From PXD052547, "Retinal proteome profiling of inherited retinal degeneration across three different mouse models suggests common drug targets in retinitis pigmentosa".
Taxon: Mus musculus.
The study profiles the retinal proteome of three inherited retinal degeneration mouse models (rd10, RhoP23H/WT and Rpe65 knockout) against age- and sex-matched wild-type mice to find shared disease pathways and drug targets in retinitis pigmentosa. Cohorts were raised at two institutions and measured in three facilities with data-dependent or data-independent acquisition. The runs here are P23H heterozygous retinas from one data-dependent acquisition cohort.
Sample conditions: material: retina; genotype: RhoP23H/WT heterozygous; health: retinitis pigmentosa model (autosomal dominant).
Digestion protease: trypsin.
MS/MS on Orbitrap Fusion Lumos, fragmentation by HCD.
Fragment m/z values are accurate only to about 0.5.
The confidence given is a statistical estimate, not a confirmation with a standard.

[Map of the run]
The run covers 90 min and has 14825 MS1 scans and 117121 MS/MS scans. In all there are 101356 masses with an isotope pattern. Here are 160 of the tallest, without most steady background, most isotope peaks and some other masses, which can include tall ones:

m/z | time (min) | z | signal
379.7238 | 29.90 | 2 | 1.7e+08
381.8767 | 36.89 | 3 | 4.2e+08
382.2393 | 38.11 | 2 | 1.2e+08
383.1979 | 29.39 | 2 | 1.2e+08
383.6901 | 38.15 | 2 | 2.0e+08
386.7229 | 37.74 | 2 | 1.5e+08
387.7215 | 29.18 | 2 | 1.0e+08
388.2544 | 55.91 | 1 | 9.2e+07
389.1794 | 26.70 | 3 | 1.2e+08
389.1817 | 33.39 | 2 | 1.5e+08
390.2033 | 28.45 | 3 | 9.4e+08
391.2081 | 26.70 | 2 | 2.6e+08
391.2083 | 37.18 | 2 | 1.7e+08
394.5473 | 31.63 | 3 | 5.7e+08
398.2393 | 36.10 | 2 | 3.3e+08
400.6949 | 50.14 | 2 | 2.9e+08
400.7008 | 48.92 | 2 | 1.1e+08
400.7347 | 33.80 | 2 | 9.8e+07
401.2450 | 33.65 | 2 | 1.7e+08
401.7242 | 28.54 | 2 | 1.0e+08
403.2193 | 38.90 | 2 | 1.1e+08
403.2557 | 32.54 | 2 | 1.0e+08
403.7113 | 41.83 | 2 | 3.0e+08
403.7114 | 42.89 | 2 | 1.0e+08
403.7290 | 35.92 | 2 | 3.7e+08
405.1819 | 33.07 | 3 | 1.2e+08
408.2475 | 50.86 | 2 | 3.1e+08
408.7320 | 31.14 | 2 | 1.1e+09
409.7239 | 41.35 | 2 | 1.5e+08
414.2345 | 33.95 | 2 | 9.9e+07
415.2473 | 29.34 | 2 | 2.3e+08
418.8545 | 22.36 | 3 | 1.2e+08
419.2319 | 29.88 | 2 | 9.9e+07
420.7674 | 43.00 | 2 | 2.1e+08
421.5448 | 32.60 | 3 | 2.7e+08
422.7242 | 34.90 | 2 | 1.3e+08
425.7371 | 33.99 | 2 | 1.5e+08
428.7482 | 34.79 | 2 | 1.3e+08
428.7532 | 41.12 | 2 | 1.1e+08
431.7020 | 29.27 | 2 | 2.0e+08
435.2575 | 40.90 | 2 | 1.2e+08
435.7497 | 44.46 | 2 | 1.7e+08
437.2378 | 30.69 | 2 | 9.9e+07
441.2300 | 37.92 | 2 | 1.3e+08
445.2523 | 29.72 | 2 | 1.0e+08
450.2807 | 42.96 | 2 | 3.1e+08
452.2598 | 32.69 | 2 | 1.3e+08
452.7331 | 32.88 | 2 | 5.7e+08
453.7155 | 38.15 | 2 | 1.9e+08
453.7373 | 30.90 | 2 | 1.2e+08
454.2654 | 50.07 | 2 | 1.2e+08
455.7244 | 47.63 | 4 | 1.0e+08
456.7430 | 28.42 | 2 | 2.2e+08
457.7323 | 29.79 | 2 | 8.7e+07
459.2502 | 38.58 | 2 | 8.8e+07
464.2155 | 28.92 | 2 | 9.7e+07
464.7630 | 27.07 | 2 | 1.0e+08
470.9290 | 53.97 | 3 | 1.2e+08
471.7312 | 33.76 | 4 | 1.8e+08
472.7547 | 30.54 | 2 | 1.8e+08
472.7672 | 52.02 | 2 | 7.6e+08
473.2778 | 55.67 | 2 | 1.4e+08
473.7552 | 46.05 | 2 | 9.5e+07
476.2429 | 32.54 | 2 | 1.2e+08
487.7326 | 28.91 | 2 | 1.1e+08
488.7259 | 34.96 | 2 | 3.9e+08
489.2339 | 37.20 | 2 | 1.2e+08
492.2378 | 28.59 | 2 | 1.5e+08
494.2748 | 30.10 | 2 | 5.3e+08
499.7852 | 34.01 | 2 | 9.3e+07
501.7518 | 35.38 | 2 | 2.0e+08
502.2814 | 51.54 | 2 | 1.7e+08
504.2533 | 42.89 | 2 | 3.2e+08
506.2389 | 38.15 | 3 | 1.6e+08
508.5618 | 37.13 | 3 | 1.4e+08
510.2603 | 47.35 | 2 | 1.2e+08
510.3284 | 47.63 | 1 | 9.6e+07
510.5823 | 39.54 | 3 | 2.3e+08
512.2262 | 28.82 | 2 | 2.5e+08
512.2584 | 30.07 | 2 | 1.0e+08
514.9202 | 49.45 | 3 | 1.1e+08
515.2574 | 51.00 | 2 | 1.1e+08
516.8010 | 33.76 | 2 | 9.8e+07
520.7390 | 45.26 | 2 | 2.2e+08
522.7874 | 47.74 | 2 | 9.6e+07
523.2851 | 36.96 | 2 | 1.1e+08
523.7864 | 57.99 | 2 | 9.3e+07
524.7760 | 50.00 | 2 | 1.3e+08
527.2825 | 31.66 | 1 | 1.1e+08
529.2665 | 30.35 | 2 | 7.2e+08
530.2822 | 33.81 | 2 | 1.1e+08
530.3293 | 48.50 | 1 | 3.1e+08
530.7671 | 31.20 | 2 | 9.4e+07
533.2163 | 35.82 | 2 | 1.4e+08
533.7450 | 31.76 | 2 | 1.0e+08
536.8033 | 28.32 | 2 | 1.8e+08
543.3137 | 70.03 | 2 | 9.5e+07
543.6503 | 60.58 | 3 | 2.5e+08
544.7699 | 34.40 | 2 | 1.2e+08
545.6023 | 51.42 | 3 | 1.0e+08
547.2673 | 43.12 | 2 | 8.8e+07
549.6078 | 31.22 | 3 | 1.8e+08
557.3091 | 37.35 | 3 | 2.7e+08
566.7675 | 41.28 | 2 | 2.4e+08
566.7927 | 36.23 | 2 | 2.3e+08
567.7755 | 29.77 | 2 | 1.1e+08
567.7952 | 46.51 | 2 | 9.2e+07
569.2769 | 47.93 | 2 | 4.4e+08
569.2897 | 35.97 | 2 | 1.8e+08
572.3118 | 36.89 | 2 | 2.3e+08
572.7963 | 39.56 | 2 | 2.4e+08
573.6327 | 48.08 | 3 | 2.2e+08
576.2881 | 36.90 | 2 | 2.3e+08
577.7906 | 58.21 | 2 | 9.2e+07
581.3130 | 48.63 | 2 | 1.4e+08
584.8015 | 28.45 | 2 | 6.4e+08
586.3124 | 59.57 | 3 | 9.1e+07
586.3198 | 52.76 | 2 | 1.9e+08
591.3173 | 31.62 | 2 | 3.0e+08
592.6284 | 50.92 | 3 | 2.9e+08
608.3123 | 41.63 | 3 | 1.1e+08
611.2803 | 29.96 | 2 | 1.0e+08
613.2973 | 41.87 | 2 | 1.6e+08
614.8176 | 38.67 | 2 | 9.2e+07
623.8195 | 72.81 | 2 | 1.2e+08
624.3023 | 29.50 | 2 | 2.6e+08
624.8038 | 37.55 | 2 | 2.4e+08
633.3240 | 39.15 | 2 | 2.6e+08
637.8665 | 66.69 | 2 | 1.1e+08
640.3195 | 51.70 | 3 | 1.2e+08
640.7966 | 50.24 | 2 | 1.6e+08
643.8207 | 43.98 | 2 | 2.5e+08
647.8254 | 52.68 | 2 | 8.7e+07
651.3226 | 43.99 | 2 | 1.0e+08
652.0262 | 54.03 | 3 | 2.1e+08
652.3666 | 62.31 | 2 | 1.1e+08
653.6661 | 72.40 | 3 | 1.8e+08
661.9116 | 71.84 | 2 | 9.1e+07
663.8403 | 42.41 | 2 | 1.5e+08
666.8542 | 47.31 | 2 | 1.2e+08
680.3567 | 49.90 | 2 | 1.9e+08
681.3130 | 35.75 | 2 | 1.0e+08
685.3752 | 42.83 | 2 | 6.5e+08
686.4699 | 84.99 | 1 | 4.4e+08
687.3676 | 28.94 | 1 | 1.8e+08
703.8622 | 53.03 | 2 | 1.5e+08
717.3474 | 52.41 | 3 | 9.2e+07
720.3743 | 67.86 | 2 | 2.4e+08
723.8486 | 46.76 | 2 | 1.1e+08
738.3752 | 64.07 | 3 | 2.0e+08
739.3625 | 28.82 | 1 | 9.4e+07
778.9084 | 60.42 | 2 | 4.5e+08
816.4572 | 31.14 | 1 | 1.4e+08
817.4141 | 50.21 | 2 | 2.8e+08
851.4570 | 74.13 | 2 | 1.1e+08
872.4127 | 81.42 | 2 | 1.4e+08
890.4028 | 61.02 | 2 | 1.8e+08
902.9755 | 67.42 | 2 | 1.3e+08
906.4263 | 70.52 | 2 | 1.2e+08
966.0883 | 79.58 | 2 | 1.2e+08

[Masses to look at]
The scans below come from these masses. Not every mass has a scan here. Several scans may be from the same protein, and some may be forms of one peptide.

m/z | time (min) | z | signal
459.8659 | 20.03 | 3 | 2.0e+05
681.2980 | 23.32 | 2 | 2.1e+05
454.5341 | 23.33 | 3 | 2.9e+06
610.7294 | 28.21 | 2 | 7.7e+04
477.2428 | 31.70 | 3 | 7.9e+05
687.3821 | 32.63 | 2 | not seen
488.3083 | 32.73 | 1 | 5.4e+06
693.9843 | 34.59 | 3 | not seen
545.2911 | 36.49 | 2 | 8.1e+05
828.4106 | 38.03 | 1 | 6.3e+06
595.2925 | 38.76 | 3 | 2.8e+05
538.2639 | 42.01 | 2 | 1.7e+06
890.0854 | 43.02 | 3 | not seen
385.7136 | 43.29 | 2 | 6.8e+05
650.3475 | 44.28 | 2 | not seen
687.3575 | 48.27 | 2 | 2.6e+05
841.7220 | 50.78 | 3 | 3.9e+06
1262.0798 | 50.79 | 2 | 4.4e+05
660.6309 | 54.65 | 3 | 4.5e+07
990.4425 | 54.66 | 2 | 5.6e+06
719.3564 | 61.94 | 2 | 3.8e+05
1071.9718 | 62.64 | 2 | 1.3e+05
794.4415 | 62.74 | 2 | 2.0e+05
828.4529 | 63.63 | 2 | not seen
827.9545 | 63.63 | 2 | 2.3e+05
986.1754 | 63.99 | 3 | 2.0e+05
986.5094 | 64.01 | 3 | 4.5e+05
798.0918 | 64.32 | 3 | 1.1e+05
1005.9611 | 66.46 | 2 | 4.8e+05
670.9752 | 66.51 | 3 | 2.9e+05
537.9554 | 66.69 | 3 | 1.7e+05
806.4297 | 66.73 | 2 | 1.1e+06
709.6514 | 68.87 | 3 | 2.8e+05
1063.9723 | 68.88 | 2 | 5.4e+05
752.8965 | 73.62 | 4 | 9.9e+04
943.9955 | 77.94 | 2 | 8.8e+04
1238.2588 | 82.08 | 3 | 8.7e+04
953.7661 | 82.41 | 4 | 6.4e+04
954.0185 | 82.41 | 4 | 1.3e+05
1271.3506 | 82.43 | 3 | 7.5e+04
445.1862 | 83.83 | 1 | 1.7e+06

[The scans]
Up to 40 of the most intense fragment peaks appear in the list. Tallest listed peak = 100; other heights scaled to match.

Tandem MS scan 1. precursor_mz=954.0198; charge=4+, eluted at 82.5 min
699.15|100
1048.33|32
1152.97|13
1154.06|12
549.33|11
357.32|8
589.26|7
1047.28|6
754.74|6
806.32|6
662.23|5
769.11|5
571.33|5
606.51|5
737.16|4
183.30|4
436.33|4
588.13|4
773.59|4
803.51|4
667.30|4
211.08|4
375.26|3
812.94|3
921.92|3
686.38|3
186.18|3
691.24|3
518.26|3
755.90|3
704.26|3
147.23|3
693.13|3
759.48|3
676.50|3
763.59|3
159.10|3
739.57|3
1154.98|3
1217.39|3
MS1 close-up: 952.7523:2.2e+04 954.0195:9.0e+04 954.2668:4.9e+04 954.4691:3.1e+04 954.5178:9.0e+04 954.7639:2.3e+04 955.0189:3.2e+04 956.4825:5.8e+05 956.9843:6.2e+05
Ions assigned:
147.23: y1 +K
773.59: y14++
699.15: y19+++
1152.97: y21++ +PL
375.26: b4
806.32: b8
183.30: b2-H2O
Shortlist:
#1 LSSSFGNLDPFGTGQPLPPLQIPQQSAQHSIVLPLK selected as M+1 | 0.70
#2 LSSSFGNLDPFGTGQPLPPLQIPQQSAQ[+0.9840]HSIVLPLK | 0.05
#3 LSSSFGNLDPFGTGQPLPPLQ[+0.9840]IPQQSAQHSIVLPLK | 0.05
Source protein: Protein transport protein Sec31A (Sec31a, Q3UPL0), if the peptide is right

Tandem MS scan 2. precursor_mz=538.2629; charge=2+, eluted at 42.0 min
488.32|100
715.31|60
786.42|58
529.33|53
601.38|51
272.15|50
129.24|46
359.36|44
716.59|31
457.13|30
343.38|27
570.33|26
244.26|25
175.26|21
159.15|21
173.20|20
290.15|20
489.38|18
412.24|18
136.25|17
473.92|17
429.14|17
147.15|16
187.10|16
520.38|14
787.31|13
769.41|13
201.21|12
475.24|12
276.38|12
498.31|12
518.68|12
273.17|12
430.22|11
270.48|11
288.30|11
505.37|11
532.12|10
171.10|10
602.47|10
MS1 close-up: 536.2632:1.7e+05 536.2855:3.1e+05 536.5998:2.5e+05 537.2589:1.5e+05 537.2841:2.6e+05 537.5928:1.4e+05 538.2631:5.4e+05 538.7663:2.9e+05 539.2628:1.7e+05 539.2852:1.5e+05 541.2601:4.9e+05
Ions assigned:
175.26: y1 +R
288.30: y2 +L
359.36: y3 +A
488.32: y4 +E
601.38: y5 +I
715.31: y6 +N
786.42: y7 +A
473.92: y8++ +C[+57.0215]
290.15: b2 +EC[+57.0215]
475.24: b4 +AN
769.41: y7-NH3
272.15: b2-H2O
457.13: b4-H2O
570.33: b5-H2O
529.33: prec-H2O++
489.38: y4 isotope
602.47: y5 isotope
787.31: y7 isotope
Shortlist:
#1 EC[+57.0215]ANIEALR | 0.99
Source protein: 5,6-dihydroxyindole-2-carboxylic acid oxidase (Tyrp1, P07147)

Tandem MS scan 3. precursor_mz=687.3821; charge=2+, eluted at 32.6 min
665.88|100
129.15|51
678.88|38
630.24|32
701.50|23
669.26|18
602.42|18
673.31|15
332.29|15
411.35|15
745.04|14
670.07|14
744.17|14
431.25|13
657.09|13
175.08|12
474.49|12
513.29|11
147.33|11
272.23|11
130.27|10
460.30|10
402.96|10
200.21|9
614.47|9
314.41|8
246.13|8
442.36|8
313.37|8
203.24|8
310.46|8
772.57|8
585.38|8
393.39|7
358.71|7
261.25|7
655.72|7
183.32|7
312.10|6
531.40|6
Ions assigned:
147.33: y1 +K
246.13: y2 +V
474.49: y4 +GK[+43.0058]
602.42: y5 +Q
673.31: y6 +A
200.21: b2 +KA
460.30: b4 +ME
531.40: b5 +A
630.24: b6 +V
701.50: b7 +A
772.57: b8 +A
129.15: y1-H2O
585.38: y5-NH3
183.32: b2-NH3
313.37: b3-H2O
314.41: b3-NH3
442.36: b4-H2O
513.29: b5-H2O
614.47: b12++ or y12-H2O++
Shortlist:
#1 KAMEAVAAQGK[+43.0058]VK | 0.90
Source protein: Phosphoglycerate mutase 1 (Pgam1, Q9DBJ1)

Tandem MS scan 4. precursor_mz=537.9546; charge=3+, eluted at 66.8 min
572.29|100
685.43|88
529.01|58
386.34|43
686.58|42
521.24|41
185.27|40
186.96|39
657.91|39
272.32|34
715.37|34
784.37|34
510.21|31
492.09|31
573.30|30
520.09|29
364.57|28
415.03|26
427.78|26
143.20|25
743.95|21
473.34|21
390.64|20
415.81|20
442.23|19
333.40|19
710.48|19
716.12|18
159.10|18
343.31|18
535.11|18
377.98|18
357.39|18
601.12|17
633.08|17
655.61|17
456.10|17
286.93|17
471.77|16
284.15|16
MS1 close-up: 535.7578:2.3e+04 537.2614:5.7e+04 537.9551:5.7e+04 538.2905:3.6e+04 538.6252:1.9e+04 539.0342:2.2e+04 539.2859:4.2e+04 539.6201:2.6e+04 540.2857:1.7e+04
Ions assigned:
272.32: y2 +PR
386.34: y3 +N
572.29: y4 +W
286.93: y4++
685.43: y5 +I
343.31: y5++
784.37: y6 +V
715.37: b8
415.03: b9++ +L
521.24: b11++ +VI
710.48: b14-H2O++
143.20: a2
159.10: Imm-W
573.30: y4 isotope
686.58: y5 isotope
Shortlist:
#1 VAVGSDADLVIWNPR | 0.99
Source protein: Dihydropyrimidinase-related protein 4 (Dpysl4, O35098)

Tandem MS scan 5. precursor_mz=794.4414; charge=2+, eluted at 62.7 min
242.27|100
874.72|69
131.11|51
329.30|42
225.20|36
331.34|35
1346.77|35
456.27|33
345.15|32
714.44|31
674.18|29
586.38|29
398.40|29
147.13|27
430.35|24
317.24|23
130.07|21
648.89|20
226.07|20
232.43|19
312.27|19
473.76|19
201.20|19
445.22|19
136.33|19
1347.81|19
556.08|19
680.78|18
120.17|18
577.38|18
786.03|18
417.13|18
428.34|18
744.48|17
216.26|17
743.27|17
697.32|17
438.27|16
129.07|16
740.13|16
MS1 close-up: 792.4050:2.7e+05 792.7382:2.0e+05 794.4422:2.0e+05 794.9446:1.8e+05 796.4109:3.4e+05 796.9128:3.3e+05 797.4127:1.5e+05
Ions assigned:
147.13: y1 +K
331.34: y3 +AL
430.35: y4 +V
577.38: y5 +F
874.72: y8 +PEA
1346.77: y13
674.18: y13++
242.27: b2 +LQ
329.30: b3 +S
586.38: b6 +SGI
714.44: b7 +Q
130.07: y1-NH3
225.20: b2-NH3
312.27: b3-NH3
398.40: b4-H2O
456.27: b5-NH3
445.22: a5
120.17: Imm-F
1347.81: y13 isotope
Shortlist:
#1 LQSSGIQPEAFVALK | 0.99
Source protein: Opticin (Optc, Q920A0)

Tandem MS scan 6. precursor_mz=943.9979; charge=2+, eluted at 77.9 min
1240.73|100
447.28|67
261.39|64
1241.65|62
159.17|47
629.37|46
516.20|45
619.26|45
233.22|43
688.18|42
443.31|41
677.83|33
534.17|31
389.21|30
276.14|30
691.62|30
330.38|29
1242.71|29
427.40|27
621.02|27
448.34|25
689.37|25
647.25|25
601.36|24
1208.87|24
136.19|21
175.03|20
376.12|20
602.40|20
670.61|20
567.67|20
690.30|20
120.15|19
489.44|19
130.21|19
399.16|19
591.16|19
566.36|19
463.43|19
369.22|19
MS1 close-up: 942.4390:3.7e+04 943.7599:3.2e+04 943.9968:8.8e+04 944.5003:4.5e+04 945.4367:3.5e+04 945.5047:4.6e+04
Ions assigned:
1240.73: y12
621.02: y12++
677.83: y13++ +L
447.28: b3 +FLW
534.17: b4 +S
647.25: b5 +L
130.21: y1-NH3
427.40: y4-H2O
516.20: b4-H2O
629.37: b5-H2O
233.22: a2
261.39: y2 or b2
159.17: Imm-W
448.34: b3 isotope
1241.65: y12 isotope
Shortlist:
#1 FLWSLPVAPAAC[+57.0215]EALNK | 0.90
Source protein: Homeobox protein SIX6 (Six6, Q9QZ28)

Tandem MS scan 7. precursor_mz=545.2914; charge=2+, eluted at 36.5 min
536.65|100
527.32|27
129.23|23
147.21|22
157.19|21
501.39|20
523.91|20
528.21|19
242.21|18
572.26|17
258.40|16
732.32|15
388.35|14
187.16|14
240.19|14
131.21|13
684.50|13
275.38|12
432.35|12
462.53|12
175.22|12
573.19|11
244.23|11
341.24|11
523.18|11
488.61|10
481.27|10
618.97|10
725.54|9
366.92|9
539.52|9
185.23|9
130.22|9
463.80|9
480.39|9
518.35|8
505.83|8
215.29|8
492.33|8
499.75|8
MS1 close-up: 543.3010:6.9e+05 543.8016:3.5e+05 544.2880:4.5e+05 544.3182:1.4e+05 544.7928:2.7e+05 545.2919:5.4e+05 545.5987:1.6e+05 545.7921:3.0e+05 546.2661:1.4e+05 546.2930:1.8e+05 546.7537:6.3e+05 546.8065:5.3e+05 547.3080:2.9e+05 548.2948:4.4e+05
Ions assigned:
147.21: y1 +K
275.38: y2 +Q
388.35: y3 +L
501.39: y4 +L
732.32: y6 +C[+57.0215]A
366.92: y6++
518.35: b4
240.19: b2-NH3
341.24: b3-NH3
572.26: b5-NH3 or y5
536.65: prec-H2O++
Shortlist:
#1 QQTC[+57.0215]ALLQK | 0.99
Source protein: ABC-type organic anion transporter ABCA8B (Abca8b, Q8K440)

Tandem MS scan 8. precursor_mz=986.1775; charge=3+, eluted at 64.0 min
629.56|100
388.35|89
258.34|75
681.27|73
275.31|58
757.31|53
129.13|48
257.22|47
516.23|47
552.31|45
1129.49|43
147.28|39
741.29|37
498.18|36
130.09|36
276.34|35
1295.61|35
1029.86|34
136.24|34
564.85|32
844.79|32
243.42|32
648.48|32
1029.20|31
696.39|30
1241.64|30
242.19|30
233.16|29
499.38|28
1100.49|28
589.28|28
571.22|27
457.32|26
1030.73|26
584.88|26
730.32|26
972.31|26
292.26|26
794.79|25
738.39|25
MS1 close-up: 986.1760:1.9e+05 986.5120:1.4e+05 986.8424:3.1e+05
Ions assigned:
147.28: y1 +K
275.31: y2 +Q
388.35: y3 +L
516.23: y4 +Q
629.56: y5 +L
757.31: y6 +Q
844.79: y7 +S
1029.86: y9 +GQ
589.28: b5
1295.61: b12
648.48: b12++
730.32: b13++ +Y
1100.49: b20++
129.13: y1-H2O
257.22: y2-H2O
136.24: Imm-Y
1030.73: y9 isotope
Shortlist:
#1 FKAELTNSGSPYYQELVGQSQLQLQK | 0.99
Source protein: Interphotoreceptor matrix proteoglycan 1 (Impg1, Q8R1W8)

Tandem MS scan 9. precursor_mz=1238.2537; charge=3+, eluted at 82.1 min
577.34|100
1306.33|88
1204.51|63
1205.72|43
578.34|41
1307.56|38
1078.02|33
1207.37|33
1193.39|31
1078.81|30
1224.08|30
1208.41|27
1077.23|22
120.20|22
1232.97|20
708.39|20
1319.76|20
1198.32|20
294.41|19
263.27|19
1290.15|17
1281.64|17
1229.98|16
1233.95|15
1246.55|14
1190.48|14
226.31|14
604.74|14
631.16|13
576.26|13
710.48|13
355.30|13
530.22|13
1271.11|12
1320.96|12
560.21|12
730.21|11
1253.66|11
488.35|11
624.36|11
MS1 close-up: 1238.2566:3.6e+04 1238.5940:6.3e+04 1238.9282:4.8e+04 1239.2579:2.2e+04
Ions assigned:
294.41: y2 +FK
577.34: y4 +PW
708.39: y5 +M
1207.37: y10
1204.51: y21++
576.26: b5
530.22: b10++
1253.66: b23++
1190.48: y10-NH3
120.20: Imm-F
578.34: y4 isotope
1208.41: y10 isotope
Shortlist:
#1 KIGYNPDTVAFVPISGWNGDNM[+15.9949]LEPSAN[+0.9840]MPWFK | 0.25
#2 KIGYNPDTVAFVPISGWN[+0.9840]GDNM[+15.9949]LEPSANMPWFK | 0.20
#3 KIGYN[+0.9840]PDTVAFVPISGWNGDNM[+15.9949]LEPSANMPWFK | 0.10
Source protein: Elongation factor 1-alpha 1 (Eef1a1, P10126), if the peptide is right

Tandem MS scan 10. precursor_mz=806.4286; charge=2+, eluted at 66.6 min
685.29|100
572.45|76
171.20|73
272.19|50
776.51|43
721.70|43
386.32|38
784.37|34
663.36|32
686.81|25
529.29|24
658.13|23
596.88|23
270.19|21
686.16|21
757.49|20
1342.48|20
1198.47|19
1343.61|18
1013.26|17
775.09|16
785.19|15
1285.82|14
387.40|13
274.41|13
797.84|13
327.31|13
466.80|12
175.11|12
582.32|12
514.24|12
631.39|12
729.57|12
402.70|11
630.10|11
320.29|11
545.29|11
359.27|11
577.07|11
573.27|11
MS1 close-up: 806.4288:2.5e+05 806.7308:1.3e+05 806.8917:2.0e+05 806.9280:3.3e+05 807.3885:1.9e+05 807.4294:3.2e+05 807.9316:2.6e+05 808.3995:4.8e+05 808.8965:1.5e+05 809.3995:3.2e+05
Same neutral mass as scan 4, in a different charge state and at about the same time. The peaks in common include that scan's y2, y3, y4, y5 and y6.
Ions assigned:
175.11: y1 +R
272.19: y2 +P
386.32: y3 +N
572.45: y4 +W
685.29: y5 +I
784.37: y6 +V
1198.47: y10
1285.82: y11 +S
1342.48: y12 +G
721.70: y13++ +V
171.20: b2 +VA
270.19: b3 +V
327.31: b4 +G
529.29: b6 +SD
582.32: b7-H2O
387.40: y3 isotope
573.27: y4 isotope
686.16: y5 isotope
785.19: y6 isotope
1343.61: y12 isotope
Shortlist:
#1 VAVGSDADLVIWNPR | 0.99
Source protein: Dihydropyrimidinase-related protein 4 (Dpysl4, O35098)

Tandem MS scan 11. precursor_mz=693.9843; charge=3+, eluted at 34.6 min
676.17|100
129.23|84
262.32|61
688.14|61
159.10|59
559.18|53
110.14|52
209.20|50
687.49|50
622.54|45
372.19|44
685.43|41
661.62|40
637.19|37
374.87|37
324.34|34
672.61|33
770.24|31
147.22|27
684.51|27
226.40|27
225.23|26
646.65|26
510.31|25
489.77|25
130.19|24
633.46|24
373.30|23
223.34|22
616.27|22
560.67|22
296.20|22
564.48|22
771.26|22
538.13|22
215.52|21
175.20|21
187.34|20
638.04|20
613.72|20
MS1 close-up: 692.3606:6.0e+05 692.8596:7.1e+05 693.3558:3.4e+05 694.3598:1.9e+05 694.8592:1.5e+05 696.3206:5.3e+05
Ions assigned:
147.22: y1 +K
262.32: y2 +D
633.46: y5 +KKD
374.87: y6++ +D
489.77: y8++ +DD
646.65: y11++ +PSE
622.54: y15+++
538.13: b4
510.31: a4
110.14: Imm-H
159.10: Imm-W
Shortlist:
#1 LTWHSYPSEDDDKKDDK selected as M+1 | 0.99
Source protein: Chromobox protein homolog 1 (Cbx1, P83917)

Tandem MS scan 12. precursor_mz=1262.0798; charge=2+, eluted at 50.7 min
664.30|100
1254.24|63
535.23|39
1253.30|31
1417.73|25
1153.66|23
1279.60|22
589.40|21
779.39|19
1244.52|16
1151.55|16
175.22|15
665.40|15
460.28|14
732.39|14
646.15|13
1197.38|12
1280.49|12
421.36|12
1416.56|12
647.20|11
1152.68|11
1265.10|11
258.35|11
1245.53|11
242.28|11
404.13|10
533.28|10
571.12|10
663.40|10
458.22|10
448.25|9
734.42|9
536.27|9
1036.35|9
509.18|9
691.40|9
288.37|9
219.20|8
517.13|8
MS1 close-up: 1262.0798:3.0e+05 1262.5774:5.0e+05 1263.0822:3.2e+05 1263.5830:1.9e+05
Ions assigned:
175.22: y1 +R
288.37: y2 +L
448.25: y3 +C[+57.0215]
535.23: y4 +S
664.30: y5 +E
779.39: y6 +D
1036.35: y8 +KE
1151.55: y9 +D
1279.60: y10 +Q
1416.56: y11 +H
219.20: b2 +MS
460.28: b4 +IQ
589.40: b5 +E
1244.52: b10
571.12: b5-H2O
734.42: b6-H2O
1253.30: prec-H2O++
536.27: y4 isotope
665.40: y5 isotope
1152.68: y9 isotope
1245.53: b10 isotope
1280.49: y10 isotope
Shortlist:
#1 MSIQEYELIHQDKEDESC[+57.0215]LR | 0.99
Source protein: Phosducin (Pdc, Q9QW08)

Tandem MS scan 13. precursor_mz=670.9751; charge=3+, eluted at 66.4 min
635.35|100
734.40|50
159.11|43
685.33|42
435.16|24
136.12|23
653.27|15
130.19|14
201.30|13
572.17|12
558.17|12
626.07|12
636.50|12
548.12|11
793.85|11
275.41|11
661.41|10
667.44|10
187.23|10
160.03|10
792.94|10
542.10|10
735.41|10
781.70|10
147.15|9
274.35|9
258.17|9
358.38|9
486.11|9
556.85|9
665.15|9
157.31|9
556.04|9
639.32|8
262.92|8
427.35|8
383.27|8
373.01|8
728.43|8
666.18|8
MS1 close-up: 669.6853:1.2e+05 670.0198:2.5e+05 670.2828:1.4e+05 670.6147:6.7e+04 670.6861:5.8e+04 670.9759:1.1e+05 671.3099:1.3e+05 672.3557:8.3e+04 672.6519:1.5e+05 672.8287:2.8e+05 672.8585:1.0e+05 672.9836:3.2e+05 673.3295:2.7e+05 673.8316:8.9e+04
Ions assigned:
147.15: y1 +K
435.16: y3 +C[+57.0215]Q
635.35: y5 +SL
734.40: y6 +V
728.43: y11++
792.94: y12++ +E
427.35: b4
685.33: b6 +EE
639.32: b10++
258.17: y2-NH3
665.15: prec-H2O+++
136.12: Imm-Y
159.11: Imm-W
636.50: y5 isotope
735.41: y6 isotope
Shortlist:
#1 IPDTEEYQDWVSLC[+57.0215]QK | 0.99
Source protein: Interphotoreceptor matrix proteoglycan 1 (Impg1, Q8R1W8)

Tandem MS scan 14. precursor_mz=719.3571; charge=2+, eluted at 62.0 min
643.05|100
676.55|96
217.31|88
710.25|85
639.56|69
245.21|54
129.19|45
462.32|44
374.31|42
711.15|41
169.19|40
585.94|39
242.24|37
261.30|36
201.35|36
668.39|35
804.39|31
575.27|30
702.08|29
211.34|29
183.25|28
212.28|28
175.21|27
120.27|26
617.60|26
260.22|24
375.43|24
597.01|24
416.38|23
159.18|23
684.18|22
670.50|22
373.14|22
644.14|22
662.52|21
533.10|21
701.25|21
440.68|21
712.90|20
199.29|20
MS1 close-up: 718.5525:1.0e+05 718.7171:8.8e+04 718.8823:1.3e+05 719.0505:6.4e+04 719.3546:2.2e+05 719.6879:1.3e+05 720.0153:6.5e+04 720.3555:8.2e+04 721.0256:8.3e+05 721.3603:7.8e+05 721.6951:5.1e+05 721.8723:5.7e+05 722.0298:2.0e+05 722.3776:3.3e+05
Ions assigned:
175.21: y1 +R
462.32: y4 +SSL
575.27: y5 +L
676.55: y6 +T
804.39: y7 +Q
533.10: y9++ +ME
245.21: b2 +LM
374.31: b3 +E
217.31: a2
710.25: prec-H2O++
Shortlist:
#1 LMEMEQTLSSLR | 0.99
Source protein: ABC-type organic anion transporter ABCA8B (Abca8b, Q8K440)

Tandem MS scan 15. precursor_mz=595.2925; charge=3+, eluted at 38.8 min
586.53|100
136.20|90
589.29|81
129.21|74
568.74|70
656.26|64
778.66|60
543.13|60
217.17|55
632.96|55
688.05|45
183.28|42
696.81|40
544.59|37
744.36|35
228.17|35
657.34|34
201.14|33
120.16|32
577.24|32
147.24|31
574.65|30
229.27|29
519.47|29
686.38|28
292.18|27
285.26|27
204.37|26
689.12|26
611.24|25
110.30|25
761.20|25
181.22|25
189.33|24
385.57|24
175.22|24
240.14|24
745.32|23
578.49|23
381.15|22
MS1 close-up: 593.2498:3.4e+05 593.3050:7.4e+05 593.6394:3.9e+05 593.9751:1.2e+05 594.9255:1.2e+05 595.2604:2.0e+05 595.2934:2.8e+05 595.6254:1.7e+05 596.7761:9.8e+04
Ions assigned:
147.24: y1 +K
381.15: y3 +SF
611.24: y5 +TE
568.74: y10++
632.96: y11++ +K
696.81: y12++ +Q
778.66: y13++ +Y
129.21: b2 +GA
228.17: b3 +V
744.36: b7
519.47: b5 or y13+++
589.29: prec-H2O+++
120.16: Imm-F
136.20: Imm-Y
Shortlist:
#1 GAVYQKPPESDTESFK selected as M+1 | 0.99
Source protein: Sterile alpha motif domain-containing protein 7 (Samd7, Q8C8Y5)

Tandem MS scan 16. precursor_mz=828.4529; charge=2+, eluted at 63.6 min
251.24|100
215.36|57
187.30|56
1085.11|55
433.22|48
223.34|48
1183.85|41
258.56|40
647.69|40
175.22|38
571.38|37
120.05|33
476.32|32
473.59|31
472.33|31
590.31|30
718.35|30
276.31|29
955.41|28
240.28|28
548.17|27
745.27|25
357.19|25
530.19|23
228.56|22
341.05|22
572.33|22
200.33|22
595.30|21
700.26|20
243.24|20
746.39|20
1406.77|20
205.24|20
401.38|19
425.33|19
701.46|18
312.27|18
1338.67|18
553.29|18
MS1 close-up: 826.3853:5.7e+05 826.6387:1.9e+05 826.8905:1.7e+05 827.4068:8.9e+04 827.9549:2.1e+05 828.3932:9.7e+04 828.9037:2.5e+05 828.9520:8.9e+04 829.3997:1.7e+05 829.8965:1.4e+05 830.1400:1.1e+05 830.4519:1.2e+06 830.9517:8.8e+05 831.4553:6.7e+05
Ions assigned:
175.22: y1 +R
401.38: y3 +IL
530.19: y4 +E
745.27: y6 +NT
955.41: y8 +PL
1183.85: y10 +VE
215.36: b2 +TL
472.33: b4 +EQ
571.38: b5 +V
700.26: b6 +E
553.29: b5-H2O
187.30: a2
Shortlist:
#1 TLEQVEPLNTEILR selected as M+1 | 0.90
Source protein: ABC-type organic anion transporter ABCA8B (Abca8b, Q8K440)

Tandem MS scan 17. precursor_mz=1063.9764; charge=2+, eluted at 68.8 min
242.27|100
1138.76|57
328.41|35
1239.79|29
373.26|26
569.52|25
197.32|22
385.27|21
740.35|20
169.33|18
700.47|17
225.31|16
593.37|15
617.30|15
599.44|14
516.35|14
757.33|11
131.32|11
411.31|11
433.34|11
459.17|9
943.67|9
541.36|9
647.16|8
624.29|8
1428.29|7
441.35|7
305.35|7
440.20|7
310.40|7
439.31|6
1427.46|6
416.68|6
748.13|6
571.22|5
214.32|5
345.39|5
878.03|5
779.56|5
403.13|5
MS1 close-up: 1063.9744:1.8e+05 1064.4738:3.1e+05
Ions assigned:
305.35: y3 +GTK
433.34: y4 +Q
593.37: y5 +C[+57.0215]
1138.76: y10
1239.79: y11 +T
1427.46: y13 +GM
878.03: y16++ +PVM
943.67: y17++ +M
242.27: b2 +LQ
373.26: b3 +M
569.52: b5 +PV
700.47: b6 +M
757.33: b7 +G
225.31: b2-NH3
214.32: a2
345.39: a3
541.36: a5
740.35: y6 or b7-NH3
Shortlist:
#1 LQMPVMGMTPADDFC[+57.0215]QGTK | 0.99
Source protein: Dihydropyrimidinase-related protein 4 (Dpysl4, O35098)

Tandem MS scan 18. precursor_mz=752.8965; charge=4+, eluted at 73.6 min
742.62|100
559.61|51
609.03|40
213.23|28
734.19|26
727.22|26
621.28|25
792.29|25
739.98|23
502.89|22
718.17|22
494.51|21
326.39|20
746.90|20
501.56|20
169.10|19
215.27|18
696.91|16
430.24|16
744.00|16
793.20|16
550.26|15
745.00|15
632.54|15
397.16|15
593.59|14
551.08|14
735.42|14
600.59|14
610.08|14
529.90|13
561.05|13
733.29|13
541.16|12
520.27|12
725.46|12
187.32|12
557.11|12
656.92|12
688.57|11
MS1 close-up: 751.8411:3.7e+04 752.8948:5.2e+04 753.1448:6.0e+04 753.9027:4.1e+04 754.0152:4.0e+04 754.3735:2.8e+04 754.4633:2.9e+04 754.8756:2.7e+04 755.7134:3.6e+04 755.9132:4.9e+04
Ions assigned:
727.22: y8
742.62: y15++
550.26: b5
621.28: b6 +A
792.29: b8 +GN
502.89: b10++ +PD
559.61: b11++ +L
609.03: b12++ +V
793.20: b8 isotope
Shortlist:
#1 HIADLAGNPDLVLPVPAFNVIN[+0.9840]GGSHAGNK | 0.50
#2 HIADLAGNPDLVLPVPAFN[+0.9840]VINGGSHAGNK | 0.10
Source protein: Beta-enolase (Eno3, P21550), if the peptide is right

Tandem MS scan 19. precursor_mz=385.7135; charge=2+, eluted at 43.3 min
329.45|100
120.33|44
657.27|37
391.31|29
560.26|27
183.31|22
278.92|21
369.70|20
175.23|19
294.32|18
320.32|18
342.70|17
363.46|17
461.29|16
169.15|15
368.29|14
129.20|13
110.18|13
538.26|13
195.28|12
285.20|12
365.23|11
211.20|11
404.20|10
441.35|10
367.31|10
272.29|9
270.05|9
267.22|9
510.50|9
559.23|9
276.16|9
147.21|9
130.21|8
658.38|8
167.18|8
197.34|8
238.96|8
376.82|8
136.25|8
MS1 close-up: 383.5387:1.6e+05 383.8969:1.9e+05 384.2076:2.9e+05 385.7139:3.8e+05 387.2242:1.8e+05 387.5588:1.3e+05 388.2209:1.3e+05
Ions assigned:
267.22: y2 +FT
404.20: y3 +H
461.29: y4 +G
560.26: y5 +V
657.27: y6 +P
329.45: y6++
211.20: b2 +LP
367.31: b4 +VG
183.31: a2
376.82: prec-H2O++
110.18: Imm-H
658.38: y6 isotope
Shortlist:
#1 LPVGHFT | 0.99
Source protein: Opticin (Optc, Q920A0)

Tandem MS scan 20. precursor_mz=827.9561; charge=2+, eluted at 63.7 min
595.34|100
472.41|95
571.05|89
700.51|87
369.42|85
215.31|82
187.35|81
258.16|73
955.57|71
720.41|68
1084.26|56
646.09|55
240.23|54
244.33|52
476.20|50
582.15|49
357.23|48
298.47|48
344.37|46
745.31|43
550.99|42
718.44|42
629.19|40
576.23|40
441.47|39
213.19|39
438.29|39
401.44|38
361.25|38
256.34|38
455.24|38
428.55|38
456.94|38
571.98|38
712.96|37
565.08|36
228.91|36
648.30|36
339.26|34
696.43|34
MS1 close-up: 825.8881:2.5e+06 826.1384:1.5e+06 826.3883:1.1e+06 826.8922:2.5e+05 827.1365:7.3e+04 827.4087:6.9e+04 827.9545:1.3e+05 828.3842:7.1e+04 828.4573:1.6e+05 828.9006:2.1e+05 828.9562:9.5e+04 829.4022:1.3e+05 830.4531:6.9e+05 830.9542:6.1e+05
Ions assigned:
401.44: y3 +ILR
745.31: y6 +NTE
955.57: y8 +PL
215.31: b2 +TL
344.37: b3 +E
472.41: b4 +Q
700.51: b6 +VE
187.35: a2
Shortlist:
#1 TLEQVEPLNTEILR | 0.99
Source protein: ABC-type organic anion transporter ABCA8B (Abca8b, Q8K440)

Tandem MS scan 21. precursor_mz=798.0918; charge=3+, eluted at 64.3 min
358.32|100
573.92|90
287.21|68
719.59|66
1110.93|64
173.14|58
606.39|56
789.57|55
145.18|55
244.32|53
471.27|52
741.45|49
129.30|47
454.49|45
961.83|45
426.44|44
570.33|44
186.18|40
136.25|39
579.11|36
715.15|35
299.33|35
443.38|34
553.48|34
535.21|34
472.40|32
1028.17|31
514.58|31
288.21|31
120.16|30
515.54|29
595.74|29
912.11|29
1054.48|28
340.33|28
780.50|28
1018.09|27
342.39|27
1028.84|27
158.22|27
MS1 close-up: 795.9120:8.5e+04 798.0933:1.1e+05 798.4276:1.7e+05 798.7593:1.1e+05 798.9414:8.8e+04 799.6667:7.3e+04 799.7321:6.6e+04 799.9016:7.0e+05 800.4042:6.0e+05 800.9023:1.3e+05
Ions assigned:
535.21: y4
606.39: y5 +A
719.59: y6 +I
1028.84: y9 +PVI
579.11: y10++ +K
912.11: y16++
961.83: y17++ +V
1018.09: y18++ +L
1110.93: y20++ +NA
173.14: b2 +TA
287.21: b3 +N
358.32: b4 +A
471.27: b5 +L
570.33: b6 +V
158.22: y1-NH3
340.33: b4-H2O
145.18: a2
120.16: Imm-F
Shortlist:
#1 TANALVSTSFDEKPVIIASC[+57.0215]LR | 0.99
Source protein: ABC-type organic anion transporter ABCA8B (Abca8b, Q8K440)

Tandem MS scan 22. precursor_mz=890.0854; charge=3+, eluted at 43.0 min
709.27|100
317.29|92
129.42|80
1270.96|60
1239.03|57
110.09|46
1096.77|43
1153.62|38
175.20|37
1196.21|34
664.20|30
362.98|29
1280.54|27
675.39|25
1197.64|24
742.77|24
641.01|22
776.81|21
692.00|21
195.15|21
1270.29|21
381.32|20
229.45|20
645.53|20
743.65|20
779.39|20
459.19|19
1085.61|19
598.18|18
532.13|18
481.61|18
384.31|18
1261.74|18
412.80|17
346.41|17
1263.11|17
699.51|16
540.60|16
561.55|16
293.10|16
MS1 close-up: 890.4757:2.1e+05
Ions assigned:
175.20: y1 +R
664.20: y5
779.39: y6 +D
709.27: y11++
1096.77: y17++
1196.21: y19++ +SI
1270.29: y20++ +M[+15.9949]
362.98: b3 +KM[+15.9949]S
459.19: b4-NH3
110.09: Imm-H
Shortlist:
#1 KM[+15.9949]SIQEYELIHQDKEDESC[+57.0215]LR selected as M+1 | 0.40
#2 KM[+15.9949]SIQEYELIHQ[+0.9840]DKEDESC[+57.0215]LR | 0.30
Source protein: Phosducin (Pdc, Q9QW08), if the peptide is right

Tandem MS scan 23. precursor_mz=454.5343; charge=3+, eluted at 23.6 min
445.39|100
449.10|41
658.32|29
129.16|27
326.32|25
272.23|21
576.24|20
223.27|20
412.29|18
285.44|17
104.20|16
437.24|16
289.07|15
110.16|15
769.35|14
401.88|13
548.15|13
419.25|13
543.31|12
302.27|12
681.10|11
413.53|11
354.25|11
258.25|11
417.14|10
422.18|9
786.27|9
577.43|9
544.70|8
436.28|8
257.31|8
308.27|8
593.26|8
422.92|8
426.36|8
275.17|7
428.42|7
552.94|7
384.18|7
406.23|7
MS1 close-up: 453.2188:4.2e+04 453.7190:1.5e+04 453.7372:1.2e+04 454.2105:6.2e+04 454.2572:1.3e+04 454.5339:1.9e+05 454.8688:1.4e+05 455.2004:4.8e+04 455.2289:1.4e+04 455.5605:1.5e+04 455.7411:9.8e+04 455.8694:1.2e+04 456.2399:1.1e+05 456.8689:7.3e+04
Ions assigned:
275.17: y2 +QK
412.29: y3 +H
543.31: y4 +M
272.23: y4++
658.32: y5 +D
786.27: y6 +Q
445.39: b3 +RQC[+57.0215]
223.27: b3++
576.24: b4 +M
406.23: b9+++
769.35: y6-NH3
129.16: a1 or y1-H2O
104.20: Imm-M
110.16: Imm-H
577.43: b4 isotope
Shortlist:
#1 RQC[+57.0215]MQDMHQK | 0.99
Source protein: Phosducin (Pdc, Q9QW08)

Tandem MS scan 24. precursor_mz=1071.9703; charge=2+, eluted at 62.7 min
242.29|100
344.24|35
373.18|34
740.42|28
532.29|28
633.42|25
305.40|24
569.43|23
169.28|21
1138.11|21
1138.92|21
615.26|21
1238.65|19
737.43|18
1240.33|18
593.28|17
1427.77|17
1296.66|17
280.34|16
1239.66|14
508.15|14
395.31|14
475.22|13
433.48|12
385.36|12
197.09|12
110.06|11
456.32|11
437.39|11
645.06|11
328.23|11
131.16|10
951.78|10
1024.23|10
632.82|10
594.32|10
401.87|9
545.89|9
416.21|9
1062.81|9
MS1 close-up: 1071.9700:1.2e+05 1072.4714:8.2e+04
Against scan 17, this peptide measures about 15.99 Da heavier. Shared peaks include scan 17's b2, b3, b5, y3, y4, y5 and y13. Shifted by that mass, divided by the ion's charge: scan 17's y17++ to 951.78.
Ions assigned:
305.40: y3 +GTK
433.48: y4 +Q
593.28: y5 +C[+57.0215]
740.42: y6 +F
1427.77: y13
951.78: y17++
242.29: b2 +LQ
373.18: b3 +M
569.43: b5 +PV
416.21: y4-NH3
Shortlist:
#1 LQMPVM[+15.9949]GMTPADDFC[+57.0215]QGTK | 0.80
#2 LQMPVMGM[+15.9949]TPADDFC[+57.0215]QGTK | 0.15
Source protein: Dihydropyrimidinase-related protein 4 (Dpysl4, O35098)

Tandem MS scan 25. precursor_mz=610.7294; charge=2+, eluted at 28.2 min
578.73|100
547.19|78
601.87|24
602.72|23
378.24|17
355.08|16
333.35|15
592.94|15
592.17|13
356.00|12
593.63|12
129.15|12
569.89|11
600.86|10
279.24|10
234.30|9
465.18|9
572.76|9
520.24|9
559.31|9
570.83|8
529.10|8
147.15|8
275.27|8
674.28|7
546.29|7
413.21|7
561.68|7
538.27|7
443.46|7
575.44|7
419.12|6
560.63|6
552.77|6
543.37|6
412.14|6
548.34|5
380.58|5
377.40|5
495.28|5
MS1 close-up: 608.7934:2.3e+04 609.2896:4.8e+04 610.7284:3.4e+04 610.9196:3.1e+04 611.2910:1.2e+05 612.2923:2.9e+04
Ions assigned:
147.15: y1 +K
275.27: y2 +Q
412.14: y3 +H
559.31: y4 +M[+15.9949]
674.28: y5 +D
419.12: b3 +[-17.0265]-QC[+57.0215]M[+15.9949]
547.19: b4 +Q
129.15: y1-H2O
601.87: prec-H2O++
548.34: b4 isotope
Shortlist:
#1 [-17.0265]-QC[+57.0215]M[+15.9949]QDM[+15.9949]HQK | 0.99
Source protein: Phosducin (Pdc, Q9QW08)

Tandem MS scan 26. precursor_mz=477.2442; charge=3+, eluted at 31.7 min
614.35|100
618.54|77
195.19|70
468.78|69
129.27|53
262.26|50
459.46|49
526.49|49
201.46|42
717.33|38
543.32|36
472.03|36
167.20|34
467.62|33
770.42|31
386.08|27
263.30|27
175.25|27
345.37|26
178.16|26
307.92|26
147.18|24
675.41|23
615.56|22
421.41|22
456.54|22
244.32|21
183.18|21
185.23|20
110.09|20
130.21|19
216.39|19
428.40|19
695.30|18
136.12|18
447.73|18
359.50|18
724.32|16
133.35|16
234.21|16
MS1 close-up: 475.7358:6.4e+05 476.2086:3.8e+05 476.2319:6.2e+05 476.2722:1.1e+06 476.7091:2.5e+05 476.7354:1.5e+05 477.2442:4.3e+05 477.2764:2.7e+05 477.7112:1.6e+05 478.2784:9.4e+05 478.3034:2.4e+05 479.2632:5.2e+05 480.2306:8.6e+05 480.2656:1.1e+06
Ions assigned:
175.25: y1 +R
543.32: y4 +AC[+57.0215]H
614.35: y5 +A
307.92: y5++
770.42: y7 +GV
386.08: y7++
421.41: y8++ +A
526.49: y10++ +PL
618.54: y12++ +PS
195.19: b2 +GH
717.33: b8
359.50: b8++
167.20: a2
110.09: Imm-H
Shortlist:
#1 GHPSPLAGVAAC[+57.0215]HR | 0.99
Source protein: Anion exchange protein (Slc4a3, Q9ERP4)

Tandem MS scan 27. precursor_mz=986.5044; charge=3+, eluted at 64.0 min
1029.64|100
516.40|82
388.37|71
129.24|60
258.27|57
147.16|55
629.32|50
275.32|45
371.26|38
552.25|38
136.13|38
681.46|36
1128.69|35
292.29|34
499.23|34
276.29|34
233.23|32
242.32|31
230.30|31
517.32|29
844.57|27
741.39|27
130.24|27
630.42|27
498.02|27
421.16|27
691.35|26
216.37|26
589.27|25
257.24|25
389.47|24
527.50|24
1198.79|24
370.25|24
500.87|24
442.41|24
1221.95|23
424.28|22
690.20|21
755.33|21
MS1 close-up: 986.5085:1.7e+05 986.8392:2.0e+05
Ions assigned:
147.16: y1 +K
275.32: y2 +Q
388.37: y3 +L
516.40: y4 +Q
629.32: y5 +L
844.57: y7 +SQ
1029.64: y9 +GQ
1128.69: y10 +V
589.27: b5
129.24: y1-H2O
257.24: y2-H2O
258.27: b2-H2O
370.25: y3-H2O or y6-H2O++
136.13: Imm-Y
389.47: y3 isotope
517.32: y4 isotope
630.42: y5 isotope
Shortlist:
#1 FKAELTNSGSPYYQELVGQSQLQLQK selected as M+1 | 0.50
#2 FKAELTN[+0.9840]SGSPYYQELVGQSQLQLQK | 0.20
#3 FKAELTNSGSPYYQ[+0.9840]ELVGQSQLQLQK | 0.20
Source protein: Interphotoreceptor matrix proteoglycan 1 (Impg1, Q8R1W8)

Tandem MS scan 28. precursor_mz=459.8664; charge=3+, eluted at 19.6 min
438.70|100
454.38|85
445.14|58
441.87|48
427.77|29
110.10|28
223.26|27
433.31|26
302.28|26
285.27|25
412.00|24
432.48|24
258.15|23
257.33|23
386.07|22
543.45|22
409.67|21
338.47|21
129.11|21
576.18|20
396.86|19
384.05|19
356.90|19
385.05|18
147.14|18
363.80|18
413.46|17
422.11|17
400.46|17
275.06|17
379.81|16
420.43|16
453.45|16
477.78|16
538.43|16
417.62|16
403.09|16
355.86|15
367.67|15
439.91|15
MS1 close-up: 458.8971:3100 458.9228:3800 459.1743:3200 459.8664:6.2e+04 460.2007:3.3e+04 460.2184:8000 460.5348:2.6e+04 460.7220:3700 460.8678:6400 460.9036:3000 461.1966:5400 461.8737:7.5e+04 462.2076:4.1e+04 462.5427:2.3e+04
Compared with scan 23, this peptide measures about 16.00 Da heavier. Shared peaks include that scan's b3, b3++, b4, y2 and y3.
Ions assigned:
147.14: y1 +K
275.06: y2 +Q
412.00: y3 +H
445.14: b3 +RQC[+57.0215]
223.26: b3++
576.18: b4 +M
129.11: a1 or y1-H2O
110.10: Imm-H
Shortlist:
#1 RQC[+57.0215]MQDM[+15.9949]HQK | 0.60
#2 RQC[+57.0215]M[+15.9949]QDMHQK | 0.35
Source protein: Phosducin (Pdc, Q9QW08)

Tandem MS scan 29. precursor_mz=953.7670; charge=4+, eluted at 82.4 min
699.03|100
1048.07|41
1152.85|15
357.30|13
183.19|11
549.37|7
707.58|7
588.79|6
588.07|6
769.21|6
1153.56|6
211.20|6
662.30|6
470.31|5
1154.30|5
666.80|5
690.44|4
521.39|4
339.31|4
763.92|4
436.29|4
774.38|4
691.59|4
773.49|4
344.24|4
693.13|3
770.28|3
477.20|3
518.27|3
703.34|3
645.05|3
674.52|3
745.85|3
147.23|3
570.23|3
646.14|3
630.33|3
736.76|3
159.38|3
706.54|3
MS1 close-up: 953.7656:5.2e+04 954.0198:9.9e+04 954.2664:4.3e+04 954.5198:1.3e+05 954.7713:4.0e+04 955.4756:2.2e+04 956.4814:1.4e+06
Ions assigned:
147.23: y1 +K
357.30: y3 +PL
470.31: y4 +L
773.49: y14++
1048.07: y19++
699.03: y19+++
1152.85: y21++ +PL
339.31: y3-H2O
183.19: b2-H2O
Shortlist:
#1 LSSSFGNLDPFGTGQPLPPLQIPQQSAQHSIVLPLK | 0.90
Source protein: Protein transport protein Sec31A (Sec31a, Q3UPL0)

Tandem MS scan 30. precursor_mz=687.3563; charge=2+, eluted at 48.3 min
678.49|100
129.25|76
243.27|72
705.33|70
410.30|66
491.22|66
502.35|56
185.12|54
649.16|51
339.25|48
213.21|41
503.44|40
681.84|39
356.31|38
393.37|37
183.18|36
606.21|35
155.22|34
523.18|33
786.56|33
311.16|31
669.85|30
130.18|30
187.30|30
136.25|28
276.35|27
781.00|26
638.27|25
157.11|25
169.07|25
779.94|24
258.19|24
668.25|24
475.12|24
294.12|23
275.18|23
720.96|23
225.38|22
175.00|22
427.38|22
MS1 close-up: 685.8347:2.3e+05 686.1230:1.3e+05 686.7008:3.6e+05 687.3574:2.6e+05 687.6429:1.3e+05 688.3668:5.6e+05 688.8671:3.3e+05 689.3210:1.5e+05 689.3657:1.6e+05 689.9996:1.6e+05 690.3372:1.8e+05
Ions assigned:
175.00: y1 +R
276.35: y2 +T
491.22: y5 +ASG
606.21: y6 +D
705.33: y7 +V
243.27: b2 +QN
356.31: b3 +I
427.38: b4 +A
157.11: y1-H2O
258.19: y2-H2O
339.25: b3-NH3
410.30: b4-NH3
678.49: prec-H2O++
Shortlist:
#1 QNIALEVDASGTR | 0.99
Source protein: ABC-type organic anion transporter ABCA8B (Abca8b, Q8K440)

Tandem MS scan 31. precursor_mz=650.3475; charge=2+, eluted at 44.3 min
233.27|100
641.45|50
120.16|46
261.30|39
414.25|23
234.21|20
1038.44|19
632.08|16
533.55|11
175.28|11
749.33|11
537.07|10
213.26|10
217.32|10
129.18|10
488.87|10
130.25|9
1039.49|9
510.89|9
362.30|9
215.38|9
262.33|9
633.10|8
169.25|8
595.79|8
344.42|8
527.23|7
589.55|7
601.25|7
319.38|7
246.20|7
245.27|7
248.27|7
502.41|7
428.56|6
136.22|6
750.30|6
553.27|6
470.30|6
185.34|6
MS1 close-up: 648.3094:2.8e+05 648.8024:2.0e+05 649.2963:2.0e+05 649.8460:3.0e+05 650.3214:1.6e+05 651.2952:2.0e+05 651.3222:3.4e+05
Ions assigned:
248.27: y2 +TK
319.38: y3 +A
533.55: y5 +TI
749.33: y7 +SE
1038.44: y10 +TTS
261.30: b2 +FI
362.30: b3 +T
129.18: y1-H2O
414.25: y4-H2O
510.89: y10-H2O++
344.42: b3-H2O
233.27: a2
750.30: y7 isotope
1039.49: y10 isotope
Shortlist:
#1 FITTSSETIATK selected as M+1 | 0.99
Source protein: Interphotoreceptor matrix proteoglycan 1 (Impg1, Q8R1W8)

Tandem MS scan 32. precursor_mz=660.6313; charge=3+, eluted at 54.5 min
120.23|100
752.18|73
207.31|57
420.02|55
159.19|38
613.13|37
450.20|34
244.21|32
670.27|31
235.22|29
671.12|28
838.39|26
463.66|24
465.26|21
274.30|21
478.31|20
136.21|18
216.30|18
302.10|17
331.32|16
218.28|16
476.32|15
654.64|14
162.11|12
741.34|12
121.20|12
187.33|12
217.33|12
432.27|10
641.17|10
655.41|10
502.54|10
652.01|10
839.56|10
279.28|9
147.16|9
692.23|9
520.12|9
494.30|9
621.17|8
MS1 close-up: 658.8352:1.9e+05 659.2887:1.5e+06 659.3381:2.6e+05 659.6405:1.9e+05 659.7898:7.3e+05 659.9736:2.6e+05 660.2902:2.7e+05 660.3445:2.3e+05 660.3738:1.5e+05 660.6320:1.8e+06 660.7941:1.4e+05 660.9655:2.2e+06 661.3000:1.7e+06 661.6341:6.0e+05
Ions assigned:
147.16: y1 +K
218.28: y2 +A
476.32: y4 +EE
670.27: y6 +GH
741.34: y7 +A
838.39: y8 +P
420.02: y8++
463.66: y9++ +S
520.12: y10++ +L
752.18: y14++
235.22: b2 +FS
478.31: b4 +GW
641.17: b5 +Y
207.31: a2
613.13: y5 or y12++
120.23: Imm-F
136.21: Imm-Y
159.19: Imm-W
839.56: y8 isotope
Shortlist:
#1 FSGWYDADLSPAGHEEAK | 0.99
Source protein: Phosphoglycerate mutase 1 (Pgam1, Q9DBJ1)

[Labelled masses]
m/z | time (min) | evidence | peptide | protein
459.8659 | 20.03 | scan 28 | RQC[+57.0215]MQDM[+15.9949]HQK (site uncertain) | Pdc
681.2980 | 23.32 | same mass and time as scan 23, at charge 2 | RQC[+57.0215]MQDMHQK | Pdc
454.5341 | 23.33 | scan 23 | RQC[+57.0215]MQDMHQK | Pdc
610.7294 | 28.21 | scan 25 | [-17.0265]-QC[+57.0215]M[+15.9949]QDM[+15.9949]HQK | Pdc
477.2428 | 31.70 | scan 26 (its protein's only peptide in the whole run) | GHPSPLAGVAAC[+57.0215]HR | Slc4a3 (rests on one peptide)
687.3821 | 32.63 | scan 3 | KAMEAVAAQGK[+43.0058]VK | Pgam1
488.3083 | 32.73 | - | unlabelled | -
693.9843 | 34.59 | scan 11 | LTWHSYPSEDDDKKDDK selected as M+1 | Cbx1
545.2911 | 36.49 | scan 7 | QQTC[+57.0215]ALLQK | Abca8b
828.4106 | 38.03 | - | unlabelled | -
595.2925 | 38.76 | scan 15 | GAVYQKPPESDTESFK selected as M+1 | Samd7
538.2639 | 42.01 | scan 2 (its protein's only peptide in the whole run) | EC[+57.0215]ANIEALR | Tyrp1 (rests on one peptide)
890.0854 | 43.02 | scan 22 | KM[+15.9949]SIQEYELIHQDKEDESC[+57.0215]LR selected as M+1 (only a guess) | Pdc, if the peptide is right
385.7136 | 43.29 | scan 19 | LPVGHFT | Optc
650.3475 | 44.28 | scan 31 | FITTSSETIATK selected as M+1 | Impg1
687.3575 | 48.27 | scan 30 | QNIALEVDASGTR | Abca8b
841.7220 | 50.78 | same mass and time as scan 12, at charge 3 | MSIQEYELIHQDKEDESC[+57.0215]LR | Pdc
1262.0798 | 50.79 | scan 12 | MSIQEYELIHQDKEDESC[+57.0215]LR | Pdc
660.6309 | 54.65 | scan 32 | FSGWYDADLSPAGHEEAK | Pgam1
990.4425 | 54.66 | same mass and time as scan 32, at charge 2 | FSGWYDADLSPAGHEEAK | Pgam1
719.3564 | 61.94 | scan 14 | LMEMEQTLSSLR | Abca8b
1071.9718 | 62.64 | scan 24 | LQMPVM[+15.9949]GMTPADDFC[+57.0215]QGTK (site uncertain) | Dpysl4
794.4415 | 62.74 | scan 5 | LQSSGIQPEAFVALK | Optc
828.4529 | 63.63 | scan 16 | TLEQVEPLNTEILR selected as M+1 | Abca8b
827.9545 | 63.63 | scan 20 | TLEQVEPLNTEILR | Abca8b
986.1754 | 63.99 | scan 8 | FKAELTNSGSPYYQELVGQSQLQLQK | Impg1
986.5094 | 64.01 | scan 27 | FKAELTNSGSPYYQELVGQSQLQLQK selected as M+1 (modification uncertain) | Impg1
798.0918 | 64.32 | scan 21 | TANALVSTSFDEKPVIIASC[+57.0215]LR | Abca8b
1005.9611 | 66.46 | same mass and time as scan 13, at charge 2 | IPDTEEYQDWVSLC[+57.0215]QK | Impg1
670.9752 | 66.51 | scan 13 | IPDTEEYQDWVSLC[+57.0215]QK | Impg1
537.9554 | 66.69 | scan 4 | VAVGSDADLVIWNPR | Dpysl4
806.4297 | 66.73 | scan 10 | VAVGSDADLVIWNPR | Dpysl4
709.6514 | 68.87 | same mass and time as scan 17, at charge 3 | LQMPVMGMTPADDFC[+57.0215]QGTK | Dpysl4
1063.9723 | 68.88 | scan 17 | LQMPVMGMTPADDFC[+57.0215]QGTK | Dpysl4
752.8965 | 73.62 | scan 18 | HIADLAGNPDLVLPVPAFNVIN[+0.9840]GGSHAGNK (only a guess) | Eno3, if the peptide is right
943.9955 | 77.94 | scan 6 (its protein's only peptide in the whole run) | FLWSLPVAPAAC[+57.0215]EALNK | Six6 (rests on one peptide)
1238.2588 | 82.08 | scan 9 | KIGYNPDTVAFVPISGWNGDNM[+15.9949]LEPSAN[+0.9840]MPWFK (only a guess) | Eef1a1, if the peptide is right
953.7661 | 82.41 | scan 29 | LSSSFGNLDPFGTGQPLPPLQIPQQSAQHSIVLPLK | Sec31a
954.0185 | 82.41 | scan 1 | LSSSFGNLDPFGTGQPLPPLQIPQQSAQHSIVLPLK selected as M+1 (uncertain) | Sec31a, if the peptide is right
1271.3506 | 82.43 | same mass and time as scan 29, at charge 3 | LSSSFGNLDPFGTGQPLPPLQIPQQSAQHSIVLPLK | Sec31a
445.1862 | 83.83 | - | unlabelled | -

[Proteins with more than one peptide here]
- Scans 3 and 32: 2 peptides of Phosphoglycerate mutase 1 (Pgam1, Q9DBJ1). These scans cover residues 22-39 and 241-253 of its 254 residues.
- Scans 4, 10, 17 and 24: 2 peptides of Dihydropyrimidinase-related protein 4 (Dpysl4, O35098). These scans cover residues 76-94 and 401-415 of its 572 residues.
- Scans 5 and 19: 2 peptides of Opticin (Optc, Q920A0). These scans cover residues 229-243 and 322-328 of its 328 residues.
- Scans 7, 14, 16, 20, 21 and 30: 5 peptides of ABC-type organic anion transporter ABCA8B (Abca8b, Q8K440). These scans cover residues 10-18, 817-828, 933-945, 1263-1284 and 1519-1532 of its 1620 residues.
- Scans 8, 13, 27 and 31: 3 peptides of Interphotoreceptor matrix proteoglycan 1 (Impg1, Q8R1W8). These scans cover residues 116-131, 250-275 and 562-573 of its 798 residues.
- Scans 12, 23, 25 and 28: 3 peptides of Phosducin (Pdc, Q9QW08). These scans cover residues 70-89 and 93-102 of its 244 residues. Scan 22 may belong here too.